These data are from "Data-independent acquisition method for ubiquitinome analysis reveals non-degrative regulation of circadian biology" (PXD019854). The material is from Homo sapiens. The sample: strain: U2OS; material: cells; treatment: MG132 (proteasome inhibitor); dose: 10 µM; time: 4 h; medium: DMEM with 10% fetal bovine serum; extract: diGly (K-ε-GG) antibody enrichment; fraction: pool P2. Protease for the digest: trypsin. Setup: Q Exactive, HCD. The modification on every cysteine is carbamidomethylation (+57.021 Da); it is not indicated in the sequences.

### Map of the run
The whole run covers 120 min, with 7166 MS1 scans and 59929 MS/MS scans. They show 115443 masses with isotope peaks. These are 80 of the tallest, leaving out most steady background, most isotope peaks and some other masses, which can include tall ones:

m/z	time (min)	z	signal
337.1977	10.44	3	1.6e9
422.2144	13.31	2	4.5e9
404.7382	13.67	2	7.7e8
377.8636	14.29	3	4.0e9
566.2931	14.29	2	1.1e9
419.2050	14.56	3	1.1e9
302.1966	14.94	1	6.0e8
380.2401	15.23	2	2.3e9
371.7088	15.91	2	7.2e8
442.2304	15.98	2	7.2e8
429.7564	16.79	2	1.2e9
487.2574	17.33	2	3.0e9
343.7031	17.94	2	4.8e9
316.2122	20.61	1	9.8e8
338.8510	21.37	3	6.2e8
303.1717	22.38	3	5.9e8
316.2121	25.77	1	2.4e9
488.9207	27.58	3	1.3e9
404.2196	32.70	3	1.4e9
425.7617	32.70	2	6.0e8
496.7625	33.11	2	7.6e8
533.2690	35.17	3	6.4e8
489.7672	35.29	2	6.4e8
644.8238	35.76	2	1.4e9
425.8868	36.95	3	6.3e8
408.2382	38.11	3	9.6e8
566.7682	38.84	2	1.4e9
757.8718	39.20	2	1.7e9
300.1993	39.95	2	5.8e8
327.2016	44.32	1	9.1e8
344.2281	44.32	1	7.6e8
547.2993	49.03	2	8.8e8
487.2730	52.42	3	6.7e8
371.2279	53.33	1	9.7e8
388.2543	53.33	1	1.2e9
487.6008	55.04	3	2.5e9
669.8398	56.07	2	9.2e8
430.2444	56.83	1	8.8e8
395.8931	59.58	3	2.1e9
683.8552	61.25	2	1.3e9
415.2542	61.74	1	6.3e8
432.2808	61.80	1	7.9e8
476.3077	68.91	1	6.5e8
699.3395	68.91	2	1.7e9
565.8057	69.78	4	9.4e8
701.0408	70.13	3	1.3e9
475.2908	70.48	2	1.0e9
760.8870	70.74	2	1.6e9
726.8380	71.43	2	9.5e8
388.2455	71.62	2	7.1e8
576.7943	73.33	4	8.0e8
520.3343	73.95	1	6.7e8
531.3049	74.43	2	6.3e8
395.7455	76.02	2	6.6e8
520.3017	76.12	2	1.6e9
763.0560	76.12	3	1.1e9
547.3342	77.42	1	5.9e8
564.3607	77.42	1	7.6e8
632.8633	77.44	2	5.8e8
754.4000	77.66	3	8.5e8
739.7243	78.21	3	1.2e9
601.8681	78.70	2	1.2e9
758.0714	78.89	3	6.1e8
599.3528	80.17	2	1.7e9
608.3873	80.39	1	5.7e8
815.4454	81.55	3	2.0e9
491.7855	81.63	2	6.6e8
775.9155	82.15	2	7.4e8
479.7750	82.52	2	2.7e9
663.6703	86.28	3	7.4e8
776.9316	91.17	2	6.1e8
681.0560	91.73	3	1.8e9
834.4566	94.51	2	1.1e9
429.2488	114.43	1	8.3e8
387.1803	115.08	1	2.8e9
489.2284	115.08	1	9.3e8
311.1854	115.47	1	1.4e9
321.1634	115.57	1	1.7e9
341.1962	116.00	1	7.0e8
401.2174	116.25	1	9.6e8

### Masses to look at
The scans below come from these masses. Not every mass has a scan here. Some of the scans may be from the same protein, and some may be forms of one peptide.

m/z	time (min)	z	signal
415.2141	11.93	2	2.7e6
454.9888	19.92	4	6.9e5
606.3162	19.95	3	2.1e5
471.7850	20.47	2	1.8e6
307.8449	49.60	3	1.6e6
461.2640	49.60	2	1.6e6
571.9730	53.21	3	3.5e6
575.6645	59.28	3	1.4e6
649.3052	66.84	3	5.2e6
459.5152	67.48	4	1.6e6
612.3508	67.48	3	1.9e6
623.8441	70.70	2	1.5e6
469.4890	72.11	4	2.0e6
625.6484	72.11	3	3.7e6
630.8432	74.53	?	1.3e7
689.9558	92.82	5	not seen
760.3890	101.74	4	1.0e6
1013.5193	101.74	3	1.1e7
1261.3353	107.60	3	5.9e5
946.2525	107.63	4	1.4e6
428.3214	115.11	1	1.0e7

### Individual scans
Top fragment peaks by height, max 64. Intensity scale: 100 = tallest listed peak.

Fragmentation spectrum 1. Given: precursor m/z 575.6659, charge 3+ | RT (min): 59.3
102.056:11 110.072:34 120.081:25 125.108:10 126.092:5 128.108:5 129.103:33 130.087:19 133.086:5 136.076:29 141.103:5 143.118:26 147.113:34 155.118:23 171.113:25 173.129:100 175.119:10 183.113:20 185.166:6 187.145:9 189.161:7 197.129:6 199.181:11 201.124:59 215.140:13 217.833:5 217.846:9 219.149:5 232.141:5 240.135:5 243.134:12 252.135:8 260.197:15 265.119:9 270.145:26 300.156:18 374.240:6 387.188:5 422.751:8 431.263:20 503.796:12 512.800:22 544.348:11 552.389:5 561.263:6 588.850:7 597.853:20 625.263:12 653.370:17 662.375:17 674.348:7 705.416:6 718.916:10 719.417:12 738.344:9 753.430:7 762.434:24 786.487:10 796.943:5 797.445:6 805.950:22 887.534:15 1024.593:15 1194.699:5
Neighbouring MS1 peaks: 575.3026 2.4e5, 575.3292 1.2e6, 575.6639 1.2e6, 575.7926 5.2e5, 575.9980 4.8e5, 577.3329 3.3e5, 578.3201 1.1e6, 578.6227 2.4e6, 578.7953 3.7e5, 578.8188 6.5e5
Plausible peptides:
1. LSSLEGLHTK[GG]LGNIK via the M+1 peak - 0.99
From: Nischarin (NISCH, Q9Y2I1)
Peak identities: y1 (147.113), y2 (260.197), y3 (374.240), y4 (431.263), y5 (544.348), y6 (786.487), y7 (887.534), y8 (1024.593), y8^2 (512.800), y10 (1194.699), y10^2 (597.853), y11^2 (662.375), y12^2 (718.916), y13^2 (762.434), y14^2 (805.950), b2 (201.124), y1-H2O (129.103), y1-NH3 (130.087), y8-H2O^2 (503.796), y10-H2O^2 (588.850), y11-H2O^2 (653.370), y13-H2O^2 (753.430), y14-H2O^2 (796.943), b2-H2O (183.113), b3-H2O (270.145), a2 (173.129), internal GL-CO (143.118), internal GL (171.113), internal LE-CO (215.140), internal LE (243.134), internal LEG (300.156), internal SLEG (387.188), imm. E (102.056), imm. H (110.072), y12^2+i (719.417), y14-H2O^2+i (797.445)

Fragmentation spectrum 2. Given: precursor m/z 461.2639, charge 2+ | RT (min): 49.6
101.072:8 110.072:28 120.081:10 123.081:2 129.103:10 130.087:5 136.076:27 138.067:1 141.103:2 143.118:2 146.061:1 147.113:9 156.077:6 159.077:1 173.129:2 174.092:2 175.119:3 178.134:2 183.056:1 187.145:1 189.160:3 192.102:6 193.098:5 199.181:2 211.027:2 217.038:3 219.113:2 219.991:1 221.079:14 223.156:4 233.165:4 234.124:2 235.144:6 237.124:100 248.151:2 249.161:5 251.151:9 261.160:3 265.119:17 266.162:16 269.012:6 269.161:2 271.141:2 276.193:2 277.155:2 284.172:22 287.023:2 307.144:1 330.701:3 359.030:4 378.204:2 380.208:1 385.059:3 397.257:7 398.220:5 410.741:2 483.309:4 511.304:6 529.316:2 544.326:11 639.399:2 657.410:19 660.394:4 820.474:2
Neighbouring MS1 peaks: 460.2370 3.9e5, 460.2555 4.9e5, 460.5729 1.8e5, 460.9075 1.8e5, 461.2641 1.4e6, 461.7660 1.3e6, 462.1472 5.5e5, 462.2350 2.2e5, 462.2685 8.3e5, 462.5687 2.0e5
Plausible peptides:
1. TYLFLHK - 0.99
From: Lysosomal cobalamin transport escort protein LMBD1 (LMBRD1, Q9NUN5)
Peak identities: y1 (147.113), y2 (284.172), y3 (397.257), y4 (544.326), y5 (657.410), y6 (820.474), y6^2 (410.741), b2 (265.119), b3 (378.204), y1-H2O (129.103), y1-NH3 (130.087), y2-H2O (266.162), a2 (237.124), internal LH-CO (223.156), internal LF-CO (233.165), internal YL-CO (249.161), internal LH (251.151), internal LF (261.160), internal YL (277.155), internal FLH (398.220), internal LFLH (511.304), imm. H (110.072), imm. F (120.081), imm. Y (136.076)

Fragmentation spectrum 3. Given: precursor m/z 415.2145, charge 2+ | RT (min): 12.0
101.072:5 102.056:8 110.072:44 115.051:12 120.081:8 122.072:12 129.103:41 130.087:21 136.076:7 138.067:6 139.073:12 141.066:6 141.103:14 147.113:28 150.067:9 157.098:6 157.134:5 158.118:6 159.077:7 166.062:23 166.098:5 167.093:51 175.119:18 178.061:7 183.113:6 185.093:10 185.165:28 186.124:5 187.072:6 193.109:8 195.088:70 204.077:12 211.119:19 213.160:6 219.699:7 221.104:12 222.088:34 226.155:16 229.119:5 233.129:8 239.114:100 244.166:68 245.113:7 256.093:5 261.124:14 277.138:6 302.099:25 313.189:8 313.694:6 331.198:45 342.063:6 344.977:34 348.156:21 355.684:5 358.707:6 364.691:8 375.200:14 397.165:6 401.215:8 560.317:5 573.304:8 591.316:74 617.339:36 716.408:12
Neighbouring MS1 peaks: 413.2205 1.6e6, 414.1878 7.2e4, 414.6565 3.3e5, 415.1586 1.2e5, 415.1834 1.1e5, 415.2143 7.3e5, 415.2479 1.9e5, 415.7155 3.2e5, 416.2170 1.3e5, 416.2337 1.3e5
Plausible peptides:
1. THPYSPK - 0.99
From: Upstream stimulatory factor 1 (USF1, P22415) (or a close relative)
Peak identities: y1 (147.113), y2 (244.166), y3 (331.198), y5 (591.316), y6^2 (364.691), b2 (239.114), y1-H2O (129.103), y1-NH3 (130.087), y2-H2O (226.155), y3-H2O (313.189), y5-H2O (573.304), y6-H2O^2 (355.684), b2-H2O (221.104), a2 (211.119), internal PYS (348.156), imm. H (110.072), imm. Y (136.076)

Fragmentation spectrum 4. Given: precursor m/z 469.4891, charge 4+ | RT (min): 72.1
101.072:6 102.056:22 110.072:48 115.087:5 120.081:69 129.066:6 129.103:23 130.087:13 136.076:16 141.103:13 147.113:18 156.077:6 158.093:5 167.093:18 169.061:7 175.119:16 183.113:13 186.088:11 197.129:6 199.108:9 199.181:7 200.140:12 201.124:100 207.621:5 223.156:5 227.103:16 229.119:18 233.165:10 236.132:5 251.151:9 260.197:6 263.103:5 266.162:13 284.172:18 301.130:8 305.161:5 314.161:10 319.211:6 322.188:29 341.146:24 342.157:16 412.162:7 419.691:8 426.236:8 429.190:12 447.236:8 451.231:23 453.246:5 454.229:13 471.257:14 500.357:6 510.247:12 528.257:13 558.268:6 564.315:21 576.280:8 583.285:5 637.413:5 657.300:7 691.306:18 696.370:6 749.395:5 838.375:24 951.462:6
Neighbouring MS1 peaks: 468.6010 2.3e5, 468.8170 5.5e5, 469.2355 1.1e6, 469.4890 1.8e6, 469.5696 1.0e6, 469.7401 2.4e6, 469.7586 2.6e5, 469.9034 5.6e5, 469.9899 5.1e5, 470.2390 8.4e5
Plausible peptides:
1. DLK[GG]PENLLFDEYHK - 0.99
From: Maternal embryonic leucine zipper kinase (MELK, Q14680)
Peak identities: y1 (147.113), y2 (284.172), y3 (447.236), y4 (576.280), y5 (691.306), y6 (838.375), y6^2 (419.691), y7 (951.462), b2 (229.119), b3 (471.257), b3^2 (236.132), y1-H2O (129.103), y1-NH3 (130.087), y2-H2O (266.162), y4-H2O (558.268), b3-H2O (453.246), b3-NH3 (454.229), a2 (201.124), internal PE-CO (199.108), internal PE (227.103), internal FD (263.103), internal YH (301.130), internal PEN (341.146), internal K[GG]PEN (583.285), imm. E (102.056), imm. H (110.072), imm. F (120.081), imm. Y (136.076)

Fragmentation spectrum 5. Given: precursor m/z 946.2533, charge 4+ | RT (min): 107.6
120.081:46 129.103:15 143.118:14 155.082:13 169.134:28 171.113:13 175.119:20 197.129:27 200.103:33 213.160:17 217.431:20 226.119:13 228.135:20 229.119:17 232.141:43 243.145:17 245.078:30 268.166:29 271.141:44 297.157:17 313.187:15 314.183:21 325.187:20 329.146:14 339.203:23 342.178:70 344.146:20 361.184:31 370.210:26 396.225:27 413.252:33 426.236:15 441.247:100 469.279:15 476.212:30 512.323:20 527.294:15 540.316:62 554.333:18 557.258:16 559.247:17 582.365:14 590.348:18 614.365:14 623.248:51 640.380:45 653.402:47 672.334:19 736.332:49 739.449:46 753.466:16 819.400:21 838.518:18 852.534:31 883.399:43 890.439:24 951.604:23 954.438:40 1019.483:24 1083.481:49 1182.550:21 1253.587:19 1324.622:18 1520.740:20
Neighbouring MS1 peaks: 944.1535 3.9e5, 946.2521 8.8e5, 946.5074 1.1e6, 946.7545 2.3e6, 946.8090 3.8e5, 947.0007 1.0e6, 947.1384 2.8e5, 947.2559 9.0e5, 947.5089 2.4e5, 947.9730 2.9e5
Plausible peptides:
1. AGAAAVVLGK[GG]QVLVVGGVDEVQSPVAAVEAFLM[Oxidation]DEGR - 0.99
From: Kelch domain-containing protein 8B (KLHDC8B, Q8IXV7)
Peak identities: y1 (175.119), y2 (232.141), y3 (361.184), y4 (476.212), y5 (623.248), y6 (736.332), y7 (883.399), y8 (954.438), y9 (1083.481), y10 (1182.550), y11 (1253.587), y12 (1324.622), y14 (1520.740), b3 (200.103), b4 (271.141), b5 (342.178), b6 (441.247), b7 (540.316), b8 (653.402), b12^2 (590.348), y5-CH4SO (559.247), y6-CH4SO (672.334), y7-CH4SO (819.400), y8-CH4SO (890.439), y9-CH4SO (1019.483), a4 (243.145), a5 (314.183), a6 (413.252), a7 (512.323), internal AV-CO (143.118), internal PV-CO (169.134), internal AV (171.113), internal PV (197.129), internal VL (213.160), internal QV (228.135), internal EV (229.119), internal DE (245.078), internal PVA (268.166), internal AAAV (313.187), internal GGVD (329.146), internal PVAA (339.203), internal VDE (344.146), internal GK[GG]QV (527.294), imm. F (120.081)

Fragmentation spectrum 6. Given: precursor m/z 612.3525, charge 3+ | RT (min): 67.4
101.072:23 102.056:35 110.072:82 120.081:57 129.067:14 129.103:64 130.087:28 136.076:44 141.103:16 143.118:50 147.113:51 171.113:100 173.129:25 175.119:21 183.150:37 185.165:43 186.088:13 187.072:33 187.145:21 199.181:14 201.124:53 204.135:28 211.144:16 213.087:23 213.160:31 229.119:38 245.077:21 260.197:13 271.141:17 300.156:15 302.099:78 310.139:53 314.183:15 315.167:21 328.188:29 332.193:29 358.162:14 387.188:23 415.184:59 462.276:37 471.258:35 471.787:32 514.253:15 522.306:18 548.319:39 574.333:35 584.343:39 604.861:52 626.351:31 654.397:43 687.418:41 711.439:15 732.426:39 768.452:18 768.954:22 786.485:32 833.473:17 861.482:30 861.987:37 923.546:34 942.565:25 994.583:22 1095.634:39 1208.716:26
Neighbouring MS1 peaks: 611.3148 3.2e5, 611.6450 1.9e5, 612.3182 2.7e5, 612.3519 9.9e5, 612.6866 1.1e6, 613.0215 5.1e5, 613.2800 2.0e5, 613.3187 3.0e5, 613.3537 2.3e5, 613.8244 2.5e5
Plausible peptides:
1. LGEDIVITAHVLK[GG]QGK - 0.99
From: Acyl-coenzyme A thioesterase 13 (ACOT13, Q9NPJ3)
Peak identities: y1 (147.113), y2 (204.135), y3 (332.193), y4 (574.333), y5 (687.418), y6 (786.485), y7 (923.546), y7^2 (462.276), y8 (994.583), y9 (1095.634), y9^2 (548.319), y10 (1208.716), y10^2 (604.861), y11^2 (654.397), y13^2 (768.452), y15^2 (861.482), b2 (171.113), b3 (300.156), b4 (415.184), y1-H2O (129.103), y1-NH3 (130.087), y3-H2O (314.183), y3-NH3 (315.167), a2 (143.118), a4 (387.188), internal IV-CO (185.165), internal QG (186.088), internal GE (187.072), internal DI-CO (201.124), internal IV (213.160), internal DI (229.119), internal ED (245.077), internal GED (302.099), internal DIV (328.188), internal EDI (358.162), imm. Q (101.072), imm. E (102.056), imm. H (110.072), y13^2+i (768.954), y15^2+i (861.987)

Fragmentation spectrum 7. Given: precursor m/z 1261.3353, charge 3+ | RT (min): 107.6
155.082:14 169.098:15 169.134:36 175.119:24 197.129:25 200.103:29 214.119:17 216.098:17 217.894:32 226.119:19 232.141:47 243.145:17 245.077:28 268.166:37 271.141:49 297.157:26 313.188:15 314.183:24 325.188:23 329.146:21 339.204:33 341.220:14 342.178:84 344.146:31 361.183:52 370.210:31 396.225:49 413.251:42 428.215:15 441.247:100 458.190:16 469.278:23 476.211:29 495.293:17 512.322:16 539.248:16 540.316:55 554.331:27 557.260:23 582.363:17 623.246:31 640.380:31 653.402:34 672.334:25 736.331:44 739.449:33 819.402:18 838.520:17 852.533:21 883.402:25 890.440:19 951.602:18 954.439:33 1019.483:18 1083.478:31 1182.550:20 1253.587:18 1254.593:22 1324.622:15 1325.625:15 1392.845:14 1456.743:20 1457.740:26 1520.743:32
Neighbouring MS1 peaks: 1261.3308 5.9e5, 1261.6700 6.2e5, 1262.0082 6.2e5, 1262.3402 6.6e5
Same neutral mass as scan 5, at another charge and at about the same time. Recurring here: scan 5's y6, y7, y8, y9, y10, y11, y12 and y14.
Plausible peptides:
1. AGAAAVVLGK[GG]QVLVVGGVDEVQSPVAAVEAFLM[Oxidation]DEGR - 0.99
From: Kelch domain-containing protein 8B (KLHDC8B, Q8IXV7)
Peak identities: y1 (175.119), y2 (232.141), y3 (361.183), y4 (476.211), y5 (623.246), y6 (736.331), y7 (883.402), y8 (954.439), y9 (1083.478), y10 (1182.550), y11 (1253.587), y12 (1324.622), y14 (1520.743), b3 (200.103), b4 (271.141), b5 (342.178), b6 (441.247), b7 (540.316), b8 (653.402), y6-CH4SO (672.334), y7-CH4SO (819.402), y8-CH4SO (890.440), y9-CH4SO (1019.483), y14-CH4SO (1456.743), a4 (243.145), a5 (314.183), a6 (413.251), a7 (512.322), internal PV-CO (169.134), internal PV (197.129), internal AAA (214.119), internal QS (216.098), internal DE (245.077), internal PVA (268.166), internal AAAV (313.188), internal GGVD (329.146), internal PVAA (339.204), internal QVL (341.220), internal VDE (344.146), y11+i (1254.593), y12+i (1325.625), y14-CH4SO+i (1457.740)

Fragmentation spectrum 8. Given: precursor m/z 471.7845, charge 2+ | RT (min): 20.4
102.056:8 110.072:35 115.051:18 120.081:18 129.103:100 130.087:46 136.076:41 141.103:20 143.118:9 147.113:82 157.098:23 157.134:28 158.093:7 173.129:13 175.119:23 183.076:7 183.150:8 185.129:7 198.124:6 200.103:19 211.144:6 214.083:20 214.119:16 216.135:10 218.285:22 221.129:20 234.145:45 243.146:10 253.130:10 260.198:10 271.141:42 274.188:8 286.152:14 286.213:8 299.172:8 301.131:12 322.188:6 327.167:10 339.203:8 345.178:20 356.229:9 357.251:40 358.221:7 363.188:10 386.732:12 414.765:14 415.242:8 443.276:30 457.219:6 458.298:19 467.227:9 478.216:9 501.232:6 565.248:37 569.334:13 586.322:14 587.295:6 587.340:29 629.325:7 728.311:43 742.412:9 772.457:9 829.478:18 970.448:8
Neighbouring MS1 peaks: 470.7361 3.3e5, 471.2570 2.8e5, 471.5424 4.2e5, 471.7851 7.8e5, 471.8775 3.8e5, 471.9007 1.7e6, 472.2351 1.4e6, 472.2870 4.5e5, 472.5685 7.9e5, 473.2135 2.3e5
Plausible peptides:
1. LK[GG]ETPIK - 0.65
2. LK[GG]ETPLK - 0.35
Leucine and isoleucine cannot be told apart here.
From: Maternal embryonic leucine zipper kinase (MELK, Q14680) (or a close relative)
Peak identities (top candidate): y1 (147.113), y2 (260.198), y3 (357.251), y4 (458.298), y5 (587.340), y6 (829.478), y6^2 (415.242), b2 (356.229), b4 (586.322), y1-H2O (129.103), y1-NH3 (130.087), y5-H2O (569.334), b2-NH3 (339.203), imm. E (102.056)

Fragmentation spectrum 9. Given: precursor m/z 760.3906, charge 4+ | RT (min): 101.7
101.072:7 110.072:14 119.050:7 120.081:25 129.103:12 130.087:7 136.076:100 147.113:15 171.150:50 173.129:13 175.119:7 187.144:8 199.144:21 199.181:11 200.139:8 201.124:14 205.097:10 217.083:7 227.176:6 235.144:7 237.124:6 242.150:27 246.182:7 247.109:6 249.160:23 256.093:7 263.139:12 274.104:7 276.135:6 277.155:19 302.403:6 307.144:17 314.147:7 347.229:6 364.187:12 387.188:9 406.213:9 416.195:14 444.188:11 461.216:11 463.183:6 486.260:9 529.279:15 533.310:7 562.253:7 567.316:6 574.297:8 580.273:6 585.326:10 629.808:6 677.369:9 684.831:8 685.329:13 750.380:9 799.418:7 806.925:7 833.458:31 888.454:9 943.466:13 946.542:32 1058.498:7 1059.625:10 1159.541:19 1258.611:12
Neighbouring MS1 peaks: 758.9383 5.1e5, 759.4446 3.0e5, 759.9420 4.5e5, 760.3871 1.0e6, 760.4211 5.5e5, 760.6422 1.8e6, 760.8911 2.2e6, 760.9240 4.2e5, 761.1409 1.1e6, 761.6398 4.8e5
Plausible peptides:
1. VVGSELVDTYTVYIIQVTDGSHEWTVK - 0.99
From: Nischarin (NISCH, Q9Y2I1)
Peak identities: y1 (147.113), y2 (246.182), y3 (347.229), y4 (533.310), y8 (943.466), y9 (1058.498), y10 (1159.541), y10^2 (580.273), y10^3 (387.188), y11 (1258.611), y11^2 (629.808), y13^2 (750.380), y14^2 (806.925), y15^2 (888.454), b2 (199.144), b6 (585.326), b8 (799.418), y1-H2O (129.103), y1-NH3 (130.087), y12-H2O^2 (684.831), y12-NH3^2 (685.329), b6-H2O (567.316), a2 (171.150), internal TV-CO (173.129), internal II-CO (199.181), internal TV (201.124), internal SE (217.083), internal II (227.176), internal VY-CO (235.144), internal IQ (242.150), internal YI-CO (249.160), internal GSE-H2O (256.093), internal VY (263.139), internal GSE (274.104), internal YI (277.155), internal YTV (364.187), imm. Q (101.072), imm. H (110.072), imm. Y (136.076)
Apparently also in the isolation window: FGANAILGVSLAVCK, charge 2, m/z 760.42; its peaks: b2 (205.097), b3 (276.135), y2 (307.144), y3 (406.213), b5 (461.216), b6 (574.297), y6 (677.369), y8 (833.458), y9 (946.542), y10 (1059.625)

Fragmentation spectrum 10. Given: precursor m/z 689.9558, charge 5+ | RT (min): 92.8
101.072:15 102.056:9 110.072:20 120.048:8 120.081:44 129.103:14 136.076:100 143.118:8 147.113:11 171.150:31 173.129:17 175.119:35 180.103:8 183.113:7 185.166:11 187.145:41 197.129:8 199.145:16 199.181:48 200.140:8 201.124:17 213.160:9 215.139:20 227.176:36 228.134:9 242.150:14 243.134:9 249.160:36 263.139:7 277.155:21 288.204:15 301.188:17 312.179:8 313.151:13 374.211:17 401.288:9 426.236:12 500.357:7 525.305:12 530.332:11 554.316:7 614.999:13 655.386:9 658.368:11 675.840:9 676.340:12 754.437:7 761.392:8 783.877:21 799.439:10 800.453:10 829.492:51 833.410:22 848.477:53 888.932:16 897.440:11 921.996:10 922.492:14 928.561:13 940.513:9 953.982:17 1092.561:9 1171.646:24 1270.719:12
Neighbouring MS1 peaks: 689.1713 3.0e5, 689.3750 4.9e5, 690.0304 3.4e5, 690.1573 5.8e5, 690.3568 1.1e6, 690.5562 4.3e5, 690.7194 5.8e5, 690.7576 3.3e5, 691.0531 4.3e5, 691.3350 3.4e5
Against scan 9, the neutral mass is about 407.21 Da heavier. Shared peaks include that scan's b2. Moved by the same mass, divided by the ion's charge: scan 9's y1 to 554.316 (y3 here), y3 to 754.437 (y5 here), y4 to 940.513 (y6 here), y10^2 to 783.877 (y12^2 here), y11^2 to 833.410 (y13^2 here).
Plausible peptides:
1. VVGSELVDTYTVYIIQVTDGSHEWTVK[GG]HR - 0.90
From: Nischarin (NISCH, Q9Y2I1)
Peak identities: y1 (175.119), y2 (312.179), y3 (554.316), y5 (754.437), y6 (940.513), y10^2 (675.840), y12^2 (783.877), y13^2 (833.410), y14^2 (897.440), y15^2 (953.982), y18^3 (761.392), b2 (199.145), y14-NH3^2 (888.932), a2 (171.150), imm. Q (101.072), imm. E (102.056), imm. H (110.072), imm. Y (136.076), y10^2+i (676.340)

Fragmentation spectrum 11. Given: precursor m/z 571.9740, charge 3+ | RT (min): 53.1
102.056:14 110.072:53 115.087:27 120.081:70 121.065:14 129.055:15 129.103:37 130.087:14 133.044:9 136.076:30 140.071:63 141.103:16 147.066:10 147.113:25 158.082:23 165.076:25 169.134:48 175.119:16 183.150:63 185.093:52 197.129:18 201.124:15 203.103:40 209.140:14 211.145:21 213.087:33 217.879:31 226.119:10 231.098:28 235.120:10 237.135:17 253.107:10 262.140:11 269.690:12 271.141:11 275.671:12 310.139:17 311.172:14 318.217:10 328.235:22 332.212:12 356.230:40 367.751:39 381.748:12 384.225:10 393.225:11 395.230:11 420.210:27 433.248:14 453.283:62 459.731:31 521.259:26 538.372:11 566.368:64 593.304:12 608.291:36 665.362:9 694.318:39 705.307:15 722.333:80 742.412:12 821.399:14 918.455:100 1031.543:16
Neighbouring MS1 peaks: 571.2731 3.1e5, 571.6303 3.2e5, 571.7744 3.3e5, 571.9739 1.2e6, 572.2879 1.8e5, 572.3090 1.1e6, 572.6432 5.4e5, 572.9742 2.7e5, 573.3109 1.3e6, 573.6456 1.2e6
Plausible peptides:
1. ETPIK[GG]IPVNSTGTDK - 0.99
From: Maternal embryonic leucine zipper kinase (MELK, Q14680)
Peak identities: y1 (147.113), y2 (262.140), y4 (420.210), y5 (521.259), y6 (608.291), y7 (722.333), y8 (821.399), y9 (918.455), y9^2 (459.731), y10 (1031.543), y13^2 (742.412), b2 (231.098), y1-H2O (129.103), y1-NH3 (130.087), y7-NH3 (705.307), b2-H2O (213.087), b3-H2O (310.139), b5-H2O (665.362), a1 (102.056), a2 (203.103), internal PVN (311.172), internal PIK[GG] (453.283), internal PIK[GG]I (566.368)

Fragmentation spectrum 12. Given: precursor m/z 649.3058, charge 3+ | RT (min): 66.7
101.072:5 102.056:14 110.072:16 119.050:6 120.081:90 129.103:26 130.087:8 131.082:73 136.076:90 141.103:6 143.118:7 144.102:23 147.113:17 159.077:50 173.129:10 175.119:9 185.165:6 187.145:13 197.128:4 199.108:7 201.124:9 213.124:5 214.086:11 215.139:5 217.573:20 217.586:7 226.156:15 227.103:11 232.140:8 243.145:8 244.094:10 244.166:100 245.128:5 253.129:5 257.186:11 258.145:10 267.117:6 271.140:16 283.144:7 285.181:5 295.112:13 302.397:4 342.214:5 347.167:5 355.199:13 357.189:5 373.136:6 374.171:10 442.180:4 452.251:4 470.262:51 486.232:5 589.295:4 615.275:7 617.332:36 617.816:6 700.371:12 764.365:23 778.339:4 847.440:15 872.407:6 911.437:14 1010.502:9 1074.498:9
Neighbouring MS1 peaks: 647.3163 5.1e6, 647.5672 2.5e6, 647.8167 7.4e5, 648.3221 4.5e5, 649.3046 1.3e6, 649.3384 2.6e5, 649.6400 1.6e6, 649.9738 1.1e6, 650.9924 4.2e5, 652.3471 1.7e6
Plausible peptides:
1. SAVK[GG]NEEYFM[Oxidation]FPEPK - 0.99
From: Maternal embryonic leucine zipper kinase (MELK, Q14680)
Peak identities: y1 (147.113), y2 (244.166), y4 (470.262), y5 (617.332), y6 (764.365), y7 (911.437), y8 (1074.498), b2 (159.077), b3 (258.145), b7 (872.407), y1-H2O (129.103), y1-NH3 (130.087), y2-H2O (226.156), y3-H2O (355.199), y4-H2O (452.251), y6-CH4SO (700.371), y6-NH3^2 (374.171), y7-CH4SO (847.440), y8-CH4SO (1010.502), a2 (131.082), internal PE-CO (199.108), internal PE (227.103), internal NE (244.094), internal FP (245.128), internal FM[Oxidation]-CO (267.117), internal FM[Oxidation] (295.112), internal VK[GG] (342.214), internal K[GG]N (357.189), internal NEE (373.136), internal FM[Oxidation]F (442.180), internal K[GG]NE (486.232), internal K[GG]NEE (615.275), imm. E (102.056), imm. F (120.081), imm. Y (136.076)

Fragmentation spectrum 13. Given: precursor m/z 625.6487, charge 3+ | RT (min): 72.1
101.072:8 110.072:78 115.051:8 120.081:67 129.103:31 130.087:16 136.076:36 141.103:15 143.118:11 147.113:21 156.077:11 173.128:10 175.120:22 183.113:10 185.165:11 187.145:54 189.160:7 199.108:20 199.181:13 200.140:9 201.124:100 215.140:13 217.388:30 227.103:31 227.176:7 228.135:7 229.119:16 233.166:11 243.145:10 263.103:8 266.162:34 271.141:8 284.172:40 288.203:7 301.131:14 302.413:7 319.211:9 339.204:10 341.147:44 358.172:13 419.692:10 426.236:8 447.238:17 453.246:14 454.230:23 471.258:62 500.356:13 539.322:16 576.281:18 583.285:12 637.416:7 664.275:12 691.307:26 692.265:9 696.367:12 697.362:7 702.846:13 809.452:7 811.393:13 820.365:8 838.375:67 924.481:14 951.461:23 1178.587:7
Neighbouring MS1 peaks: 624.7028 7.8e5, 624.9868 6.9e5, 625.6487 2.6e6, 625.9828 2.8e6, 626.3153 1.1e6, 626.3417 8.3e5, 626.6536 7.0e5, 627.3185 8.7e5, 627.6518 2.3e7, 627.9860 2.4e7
Same neutral mass as scan 4, at another charge and at about the same time. Recurring here: that scan's y1, y2, y3, y4, y5, y6, y6^2 and y7.
Plausible peptides:
1. DLK[GG]PENLLFDEYHK - 0.99
From: Maternal embryonic leucine zipper kinase (MELK, Q14680)
Peak identities: y1 (147.113), y2 (284.172), y3 (447.238), y4 (576.281), y5 (691.307), y6 (838.375), y6^2 (419.692), y7 (951.461), y9 (1178.587), y11^2 (702.846), b2 (229.119), b3 (471.258), b6 (811.393), b7 (924.481), y1-H2O (129.103), y1-NH3 (130.087), y2-H2O (266.162), y6-H2O (820.365), b3-H2O (453.246), b3-NH3 (454.230), a2 (201.124), internal PE-CO (199.108), internal LL-CO (199.181), internal NL-CO (200.140), internal PE (227.103), internal LL (227.176), internal NL (228.135), internal FD (263.103), internal YH (301.131), internal PEN (341.147), internal K[GG]PEN (583.285), imm. H (110.072), imm. F (120.081), imm. Y (136.076)

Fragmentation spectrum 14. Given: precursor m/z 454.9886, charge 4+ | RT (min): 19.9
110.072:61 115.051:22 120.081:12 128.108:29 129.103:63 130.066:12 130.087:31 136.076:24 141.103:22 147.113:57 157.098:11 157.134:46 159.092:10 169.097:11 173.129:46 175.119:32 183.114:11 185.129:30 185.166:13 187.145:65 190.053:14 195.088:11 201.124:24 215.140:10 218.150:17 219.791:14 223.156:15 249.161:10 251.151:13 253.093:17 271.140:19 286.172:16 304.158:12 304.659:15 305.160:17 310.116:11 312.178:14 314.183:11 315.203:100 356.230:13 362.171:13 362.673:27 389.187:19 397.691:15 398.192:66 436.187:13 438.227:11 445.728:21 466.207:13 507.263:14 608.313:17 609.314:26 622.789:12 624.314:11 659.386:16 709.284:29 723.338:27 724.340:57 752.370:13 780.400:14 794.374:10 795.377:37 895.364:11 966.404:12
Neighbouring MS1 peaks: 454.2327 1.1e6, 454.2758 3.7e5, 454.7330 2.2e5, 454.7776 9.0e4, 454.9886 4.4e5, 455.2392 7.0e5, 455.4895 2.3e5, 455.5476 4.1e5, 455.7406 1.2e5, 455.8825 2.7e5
Plausible peptides:
1. VTLK[GG]QDTHGVGHDPAK - 0.90
From: G patch domain-containing protein 4 (GPATCH4, Q5T3I0)
Peak identities: y1 (147.113), y2 (218.150), y3 (315.203), y6 (624.314), y8 (780.400), y13^2 (752.370), b2 (201.124), y1-H2O (129.103), y1-NH3 (130.087), y12-NH3^2 (622.789), b2-H2O (183.114), a2 (173.129), internal GHD (310.116), imm. H (110.072)

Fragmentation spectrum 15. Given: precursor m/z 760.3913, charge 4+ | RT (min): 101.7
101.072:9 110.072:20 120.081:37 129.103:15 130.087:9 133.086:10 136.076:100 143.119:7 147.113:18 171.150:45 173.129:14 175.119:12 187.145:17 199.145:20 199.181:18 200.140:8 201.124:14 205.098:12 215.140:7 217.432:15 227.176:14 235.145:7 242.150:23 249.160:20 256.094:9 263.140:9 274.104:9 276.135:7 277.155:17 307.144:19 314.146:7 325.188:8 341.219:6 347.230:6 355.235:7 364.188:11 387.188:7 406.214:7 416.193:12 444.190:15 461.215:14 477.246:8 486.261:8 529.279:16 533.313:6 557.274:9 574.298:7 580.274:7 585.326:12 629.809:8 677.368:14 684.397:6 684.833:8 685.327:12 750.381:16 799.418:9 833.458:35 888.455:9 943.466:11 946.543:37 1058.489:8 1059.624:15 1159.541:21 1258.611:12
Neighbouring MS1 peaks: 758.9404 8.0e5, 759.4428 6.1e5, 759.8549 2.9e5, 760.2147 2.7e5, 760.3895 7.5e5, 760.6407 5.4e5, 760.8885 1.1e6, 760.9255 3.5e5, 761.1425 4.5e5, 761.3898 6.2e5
The same precursor as scan 9 and at about the same time. Shared peaks include scan 9's y9, y10, y10^2, y10^3, y11, y11^2, y13^2 and y15^2.
Plausible peptides:
1. VVGSELVDTYTVYIIQVTDGSHEWTVK - 0.99
From: Nischarin (NISCH, Q9Y2I1)
Peak identities: y1 (147.113), y3 (347.230), y4 (533.313), y8 (943.466), y9 (1058.489), y10 (1159.541), y10^2 (580.274), y10^3 (387.188), y11 (1258.611), y11^2 (629.809), y13^2 (750.381), y15^2 (888.455), b2 (199.145), b6 (585.326), b7 (684.397), b8 (799.418), y1-H2O (129.103), y1-NH3 (130.087), y12-H2O^2 (684.833), y12-NH3^2 (685.327), b4-H2O (325.188), a2 (171.150), internal TV-CO (173.129), internal II-CO (199.181), internal TV (201.124), internal II (227.176), internal VY-CO (235.145), internal IQ (242.150), internal YI-CO (249.160), internal GSE-H2O (256.094), internal VY (263.140), internal GSE (274.104), internal YI (277.155), internal IQV (341.219), internal IIQ (355.235), internal YTV (364.188), imm. Q (101.072), imm. H (110.072), imm. Y (136.076)
Apparently also in the isolation window: FGANAILGVSLAVCK, charge 2, m/z 760.42; its peaks: b2 (205.098), b3 (276.135), y2 (307.144), y3 (406.214), b5 (461.215), b6 (574.298), y6 (677.368), y8 (833.458), y9 (946.543), y10 (1059.624)

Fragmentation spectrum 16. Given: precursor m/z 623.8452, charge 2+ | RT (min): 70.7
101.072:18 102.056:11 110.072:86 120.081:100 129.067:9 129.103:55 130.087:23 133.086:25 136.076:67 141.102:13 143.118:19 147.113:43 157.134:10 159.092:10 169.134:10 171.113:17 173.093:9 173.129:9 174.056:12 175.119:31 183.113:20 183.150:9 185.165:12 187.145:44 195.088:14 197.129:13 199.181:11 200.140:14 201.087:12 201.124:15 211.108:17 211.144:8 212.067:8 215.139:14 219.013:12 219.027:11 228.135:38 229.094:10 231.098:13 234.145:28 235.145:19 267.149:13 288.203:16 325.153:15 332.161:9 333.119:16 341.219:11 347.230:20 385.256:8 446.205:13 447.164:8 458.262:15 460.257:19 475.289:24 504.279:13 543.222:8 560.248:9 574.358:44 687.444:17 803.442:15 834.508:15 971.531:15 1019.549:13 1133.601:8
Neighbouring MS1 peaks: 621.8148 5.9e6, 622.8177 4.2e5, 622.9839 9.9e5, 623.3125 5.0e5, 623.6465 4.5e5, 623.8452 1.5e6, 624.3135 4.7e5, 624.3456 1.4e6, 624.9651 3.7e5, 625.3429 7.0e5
Plausible peptides:
1. INNW[Dioxidation]IVQLSK - 0.90
From: Upstream stimulatory factor 1 (USF1, P22415) (or a close relative)
Peak identities: y1 (147.113), y2 (234.145), y3 (347.230), y4 (475.289), y5 (574.358), y6 (687.444), y8 (1019.549), y9 (1133.601), b2 (228.135), b4 (560.248), y1-H2O (129.103), y1-NH3 (130.087), y4-NH3 (458.262), b2-NH3 (211.108), b3-NH3 (325.153), b4-NH3 (543.222), a2 (200.140), internal IVQ (341.219), internal NW[Dioxidation]I (446.205), internal NNW[Dioxidation] (447.164), imm. Q (101.072), imm. W (159.092)

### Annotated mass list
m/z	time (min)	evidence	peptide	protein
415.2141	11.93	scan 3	THPYSPK	USF1 (or a close relative)
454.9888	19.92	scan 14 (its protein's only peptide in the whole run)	VTLK[GG]QDTHGVGHDPAK	GPATCH4 (rests on one peptide)
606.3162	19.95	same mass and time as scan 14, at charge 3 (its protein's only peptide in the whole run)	VTLK[GG]QDTHGVGHDPAK	GPATCH4 (rests on one peptide)
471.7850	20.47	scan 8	LK[GG]ETPIK (I or L uncertain)	MELK (or a close relative)
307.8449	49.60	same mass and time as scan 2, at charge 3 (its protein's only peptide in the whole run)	TYLFLHK	LMBRD1 (rests on one peptide)
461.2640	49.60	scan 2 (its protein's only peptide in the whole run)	TYLFLHK	LMBRD1 (rests on one peptide)
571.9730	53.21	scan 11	ETPIK[GG]IPVNSTGTDK	MELK
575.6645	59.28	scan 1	LSSLEGLHTK[GG]LGNIK via the M+1 peak	NISCH
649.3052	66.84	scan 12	SAVK[GG]NEEYFM[Oxidation]FPEPK	MELK
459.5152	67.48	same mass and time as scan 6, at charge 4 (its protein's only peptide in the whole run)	LGEDIVITAHVLK[GG]QGK	ACOT13 (rests on one peptide)
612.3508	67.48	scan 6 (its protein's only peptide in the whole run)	LGEDIVITAHVLK[GG]QGK	ACOT13 (rests on one peptide)
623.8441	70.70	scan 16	INNW[Dioxidation]IVQLSK	USF1 (or a close relative)
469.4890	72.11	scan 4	DLK[GG]PENLLFDEYHK	MELK
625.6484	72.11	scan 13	DLK[GG]PENLLFDEYHK	MELK
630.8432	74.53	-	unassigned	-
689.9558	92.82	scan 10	VVGSELVDTYTVYIIQVTDGSHEWTVK[GG]HR	NISCH
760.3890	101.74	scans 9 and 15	VVGSELVDTYTVYIIQVTDGSHEWTVK	NISCH
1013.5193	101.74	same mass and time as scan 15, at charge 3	VVGSELVDTYTVYIIQVTDGSHEWTVK	NISCH
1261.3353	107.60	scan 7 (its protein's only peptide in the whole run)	AGAAAVVLGK[GG]QVLVVGGVDEVQSPVAAVEAFLM[Oxidation]DEGR	KLHDC8B (rests on one peptide)
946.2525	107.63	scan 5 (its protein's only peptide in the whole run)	AGAAAVVLGK[GG]QVLVVGGVDEVQSPVAAVEAFLM[Oxidation]DEGR	KLHDC8B (rests on one peptide)
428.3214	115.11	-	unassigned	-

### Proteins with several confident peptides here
- Scans 1, 9, 10 and 15: 3 peptides of Nischarin (NISCH, Q9Y2I1). These scans cover residues 21-49 and 344-358 of its 1504 residues.
- Scans 3 and 16: 2 peptides of Upstream stimulatory factor 1 (USF1, P22415). These scans cover residues 182-188 and 215-224 of its 310 residues. Each could also come from a close relative.
- Scans 4, 8, 11, 12 and 13: 4 peptides of Maternal embryonic leucine zipper kinase (MELK, Q14680). These scans cover residues 132-145, 431-445 and 475-491 of its 651 residues. 1 of the peptides could also come from a close relative.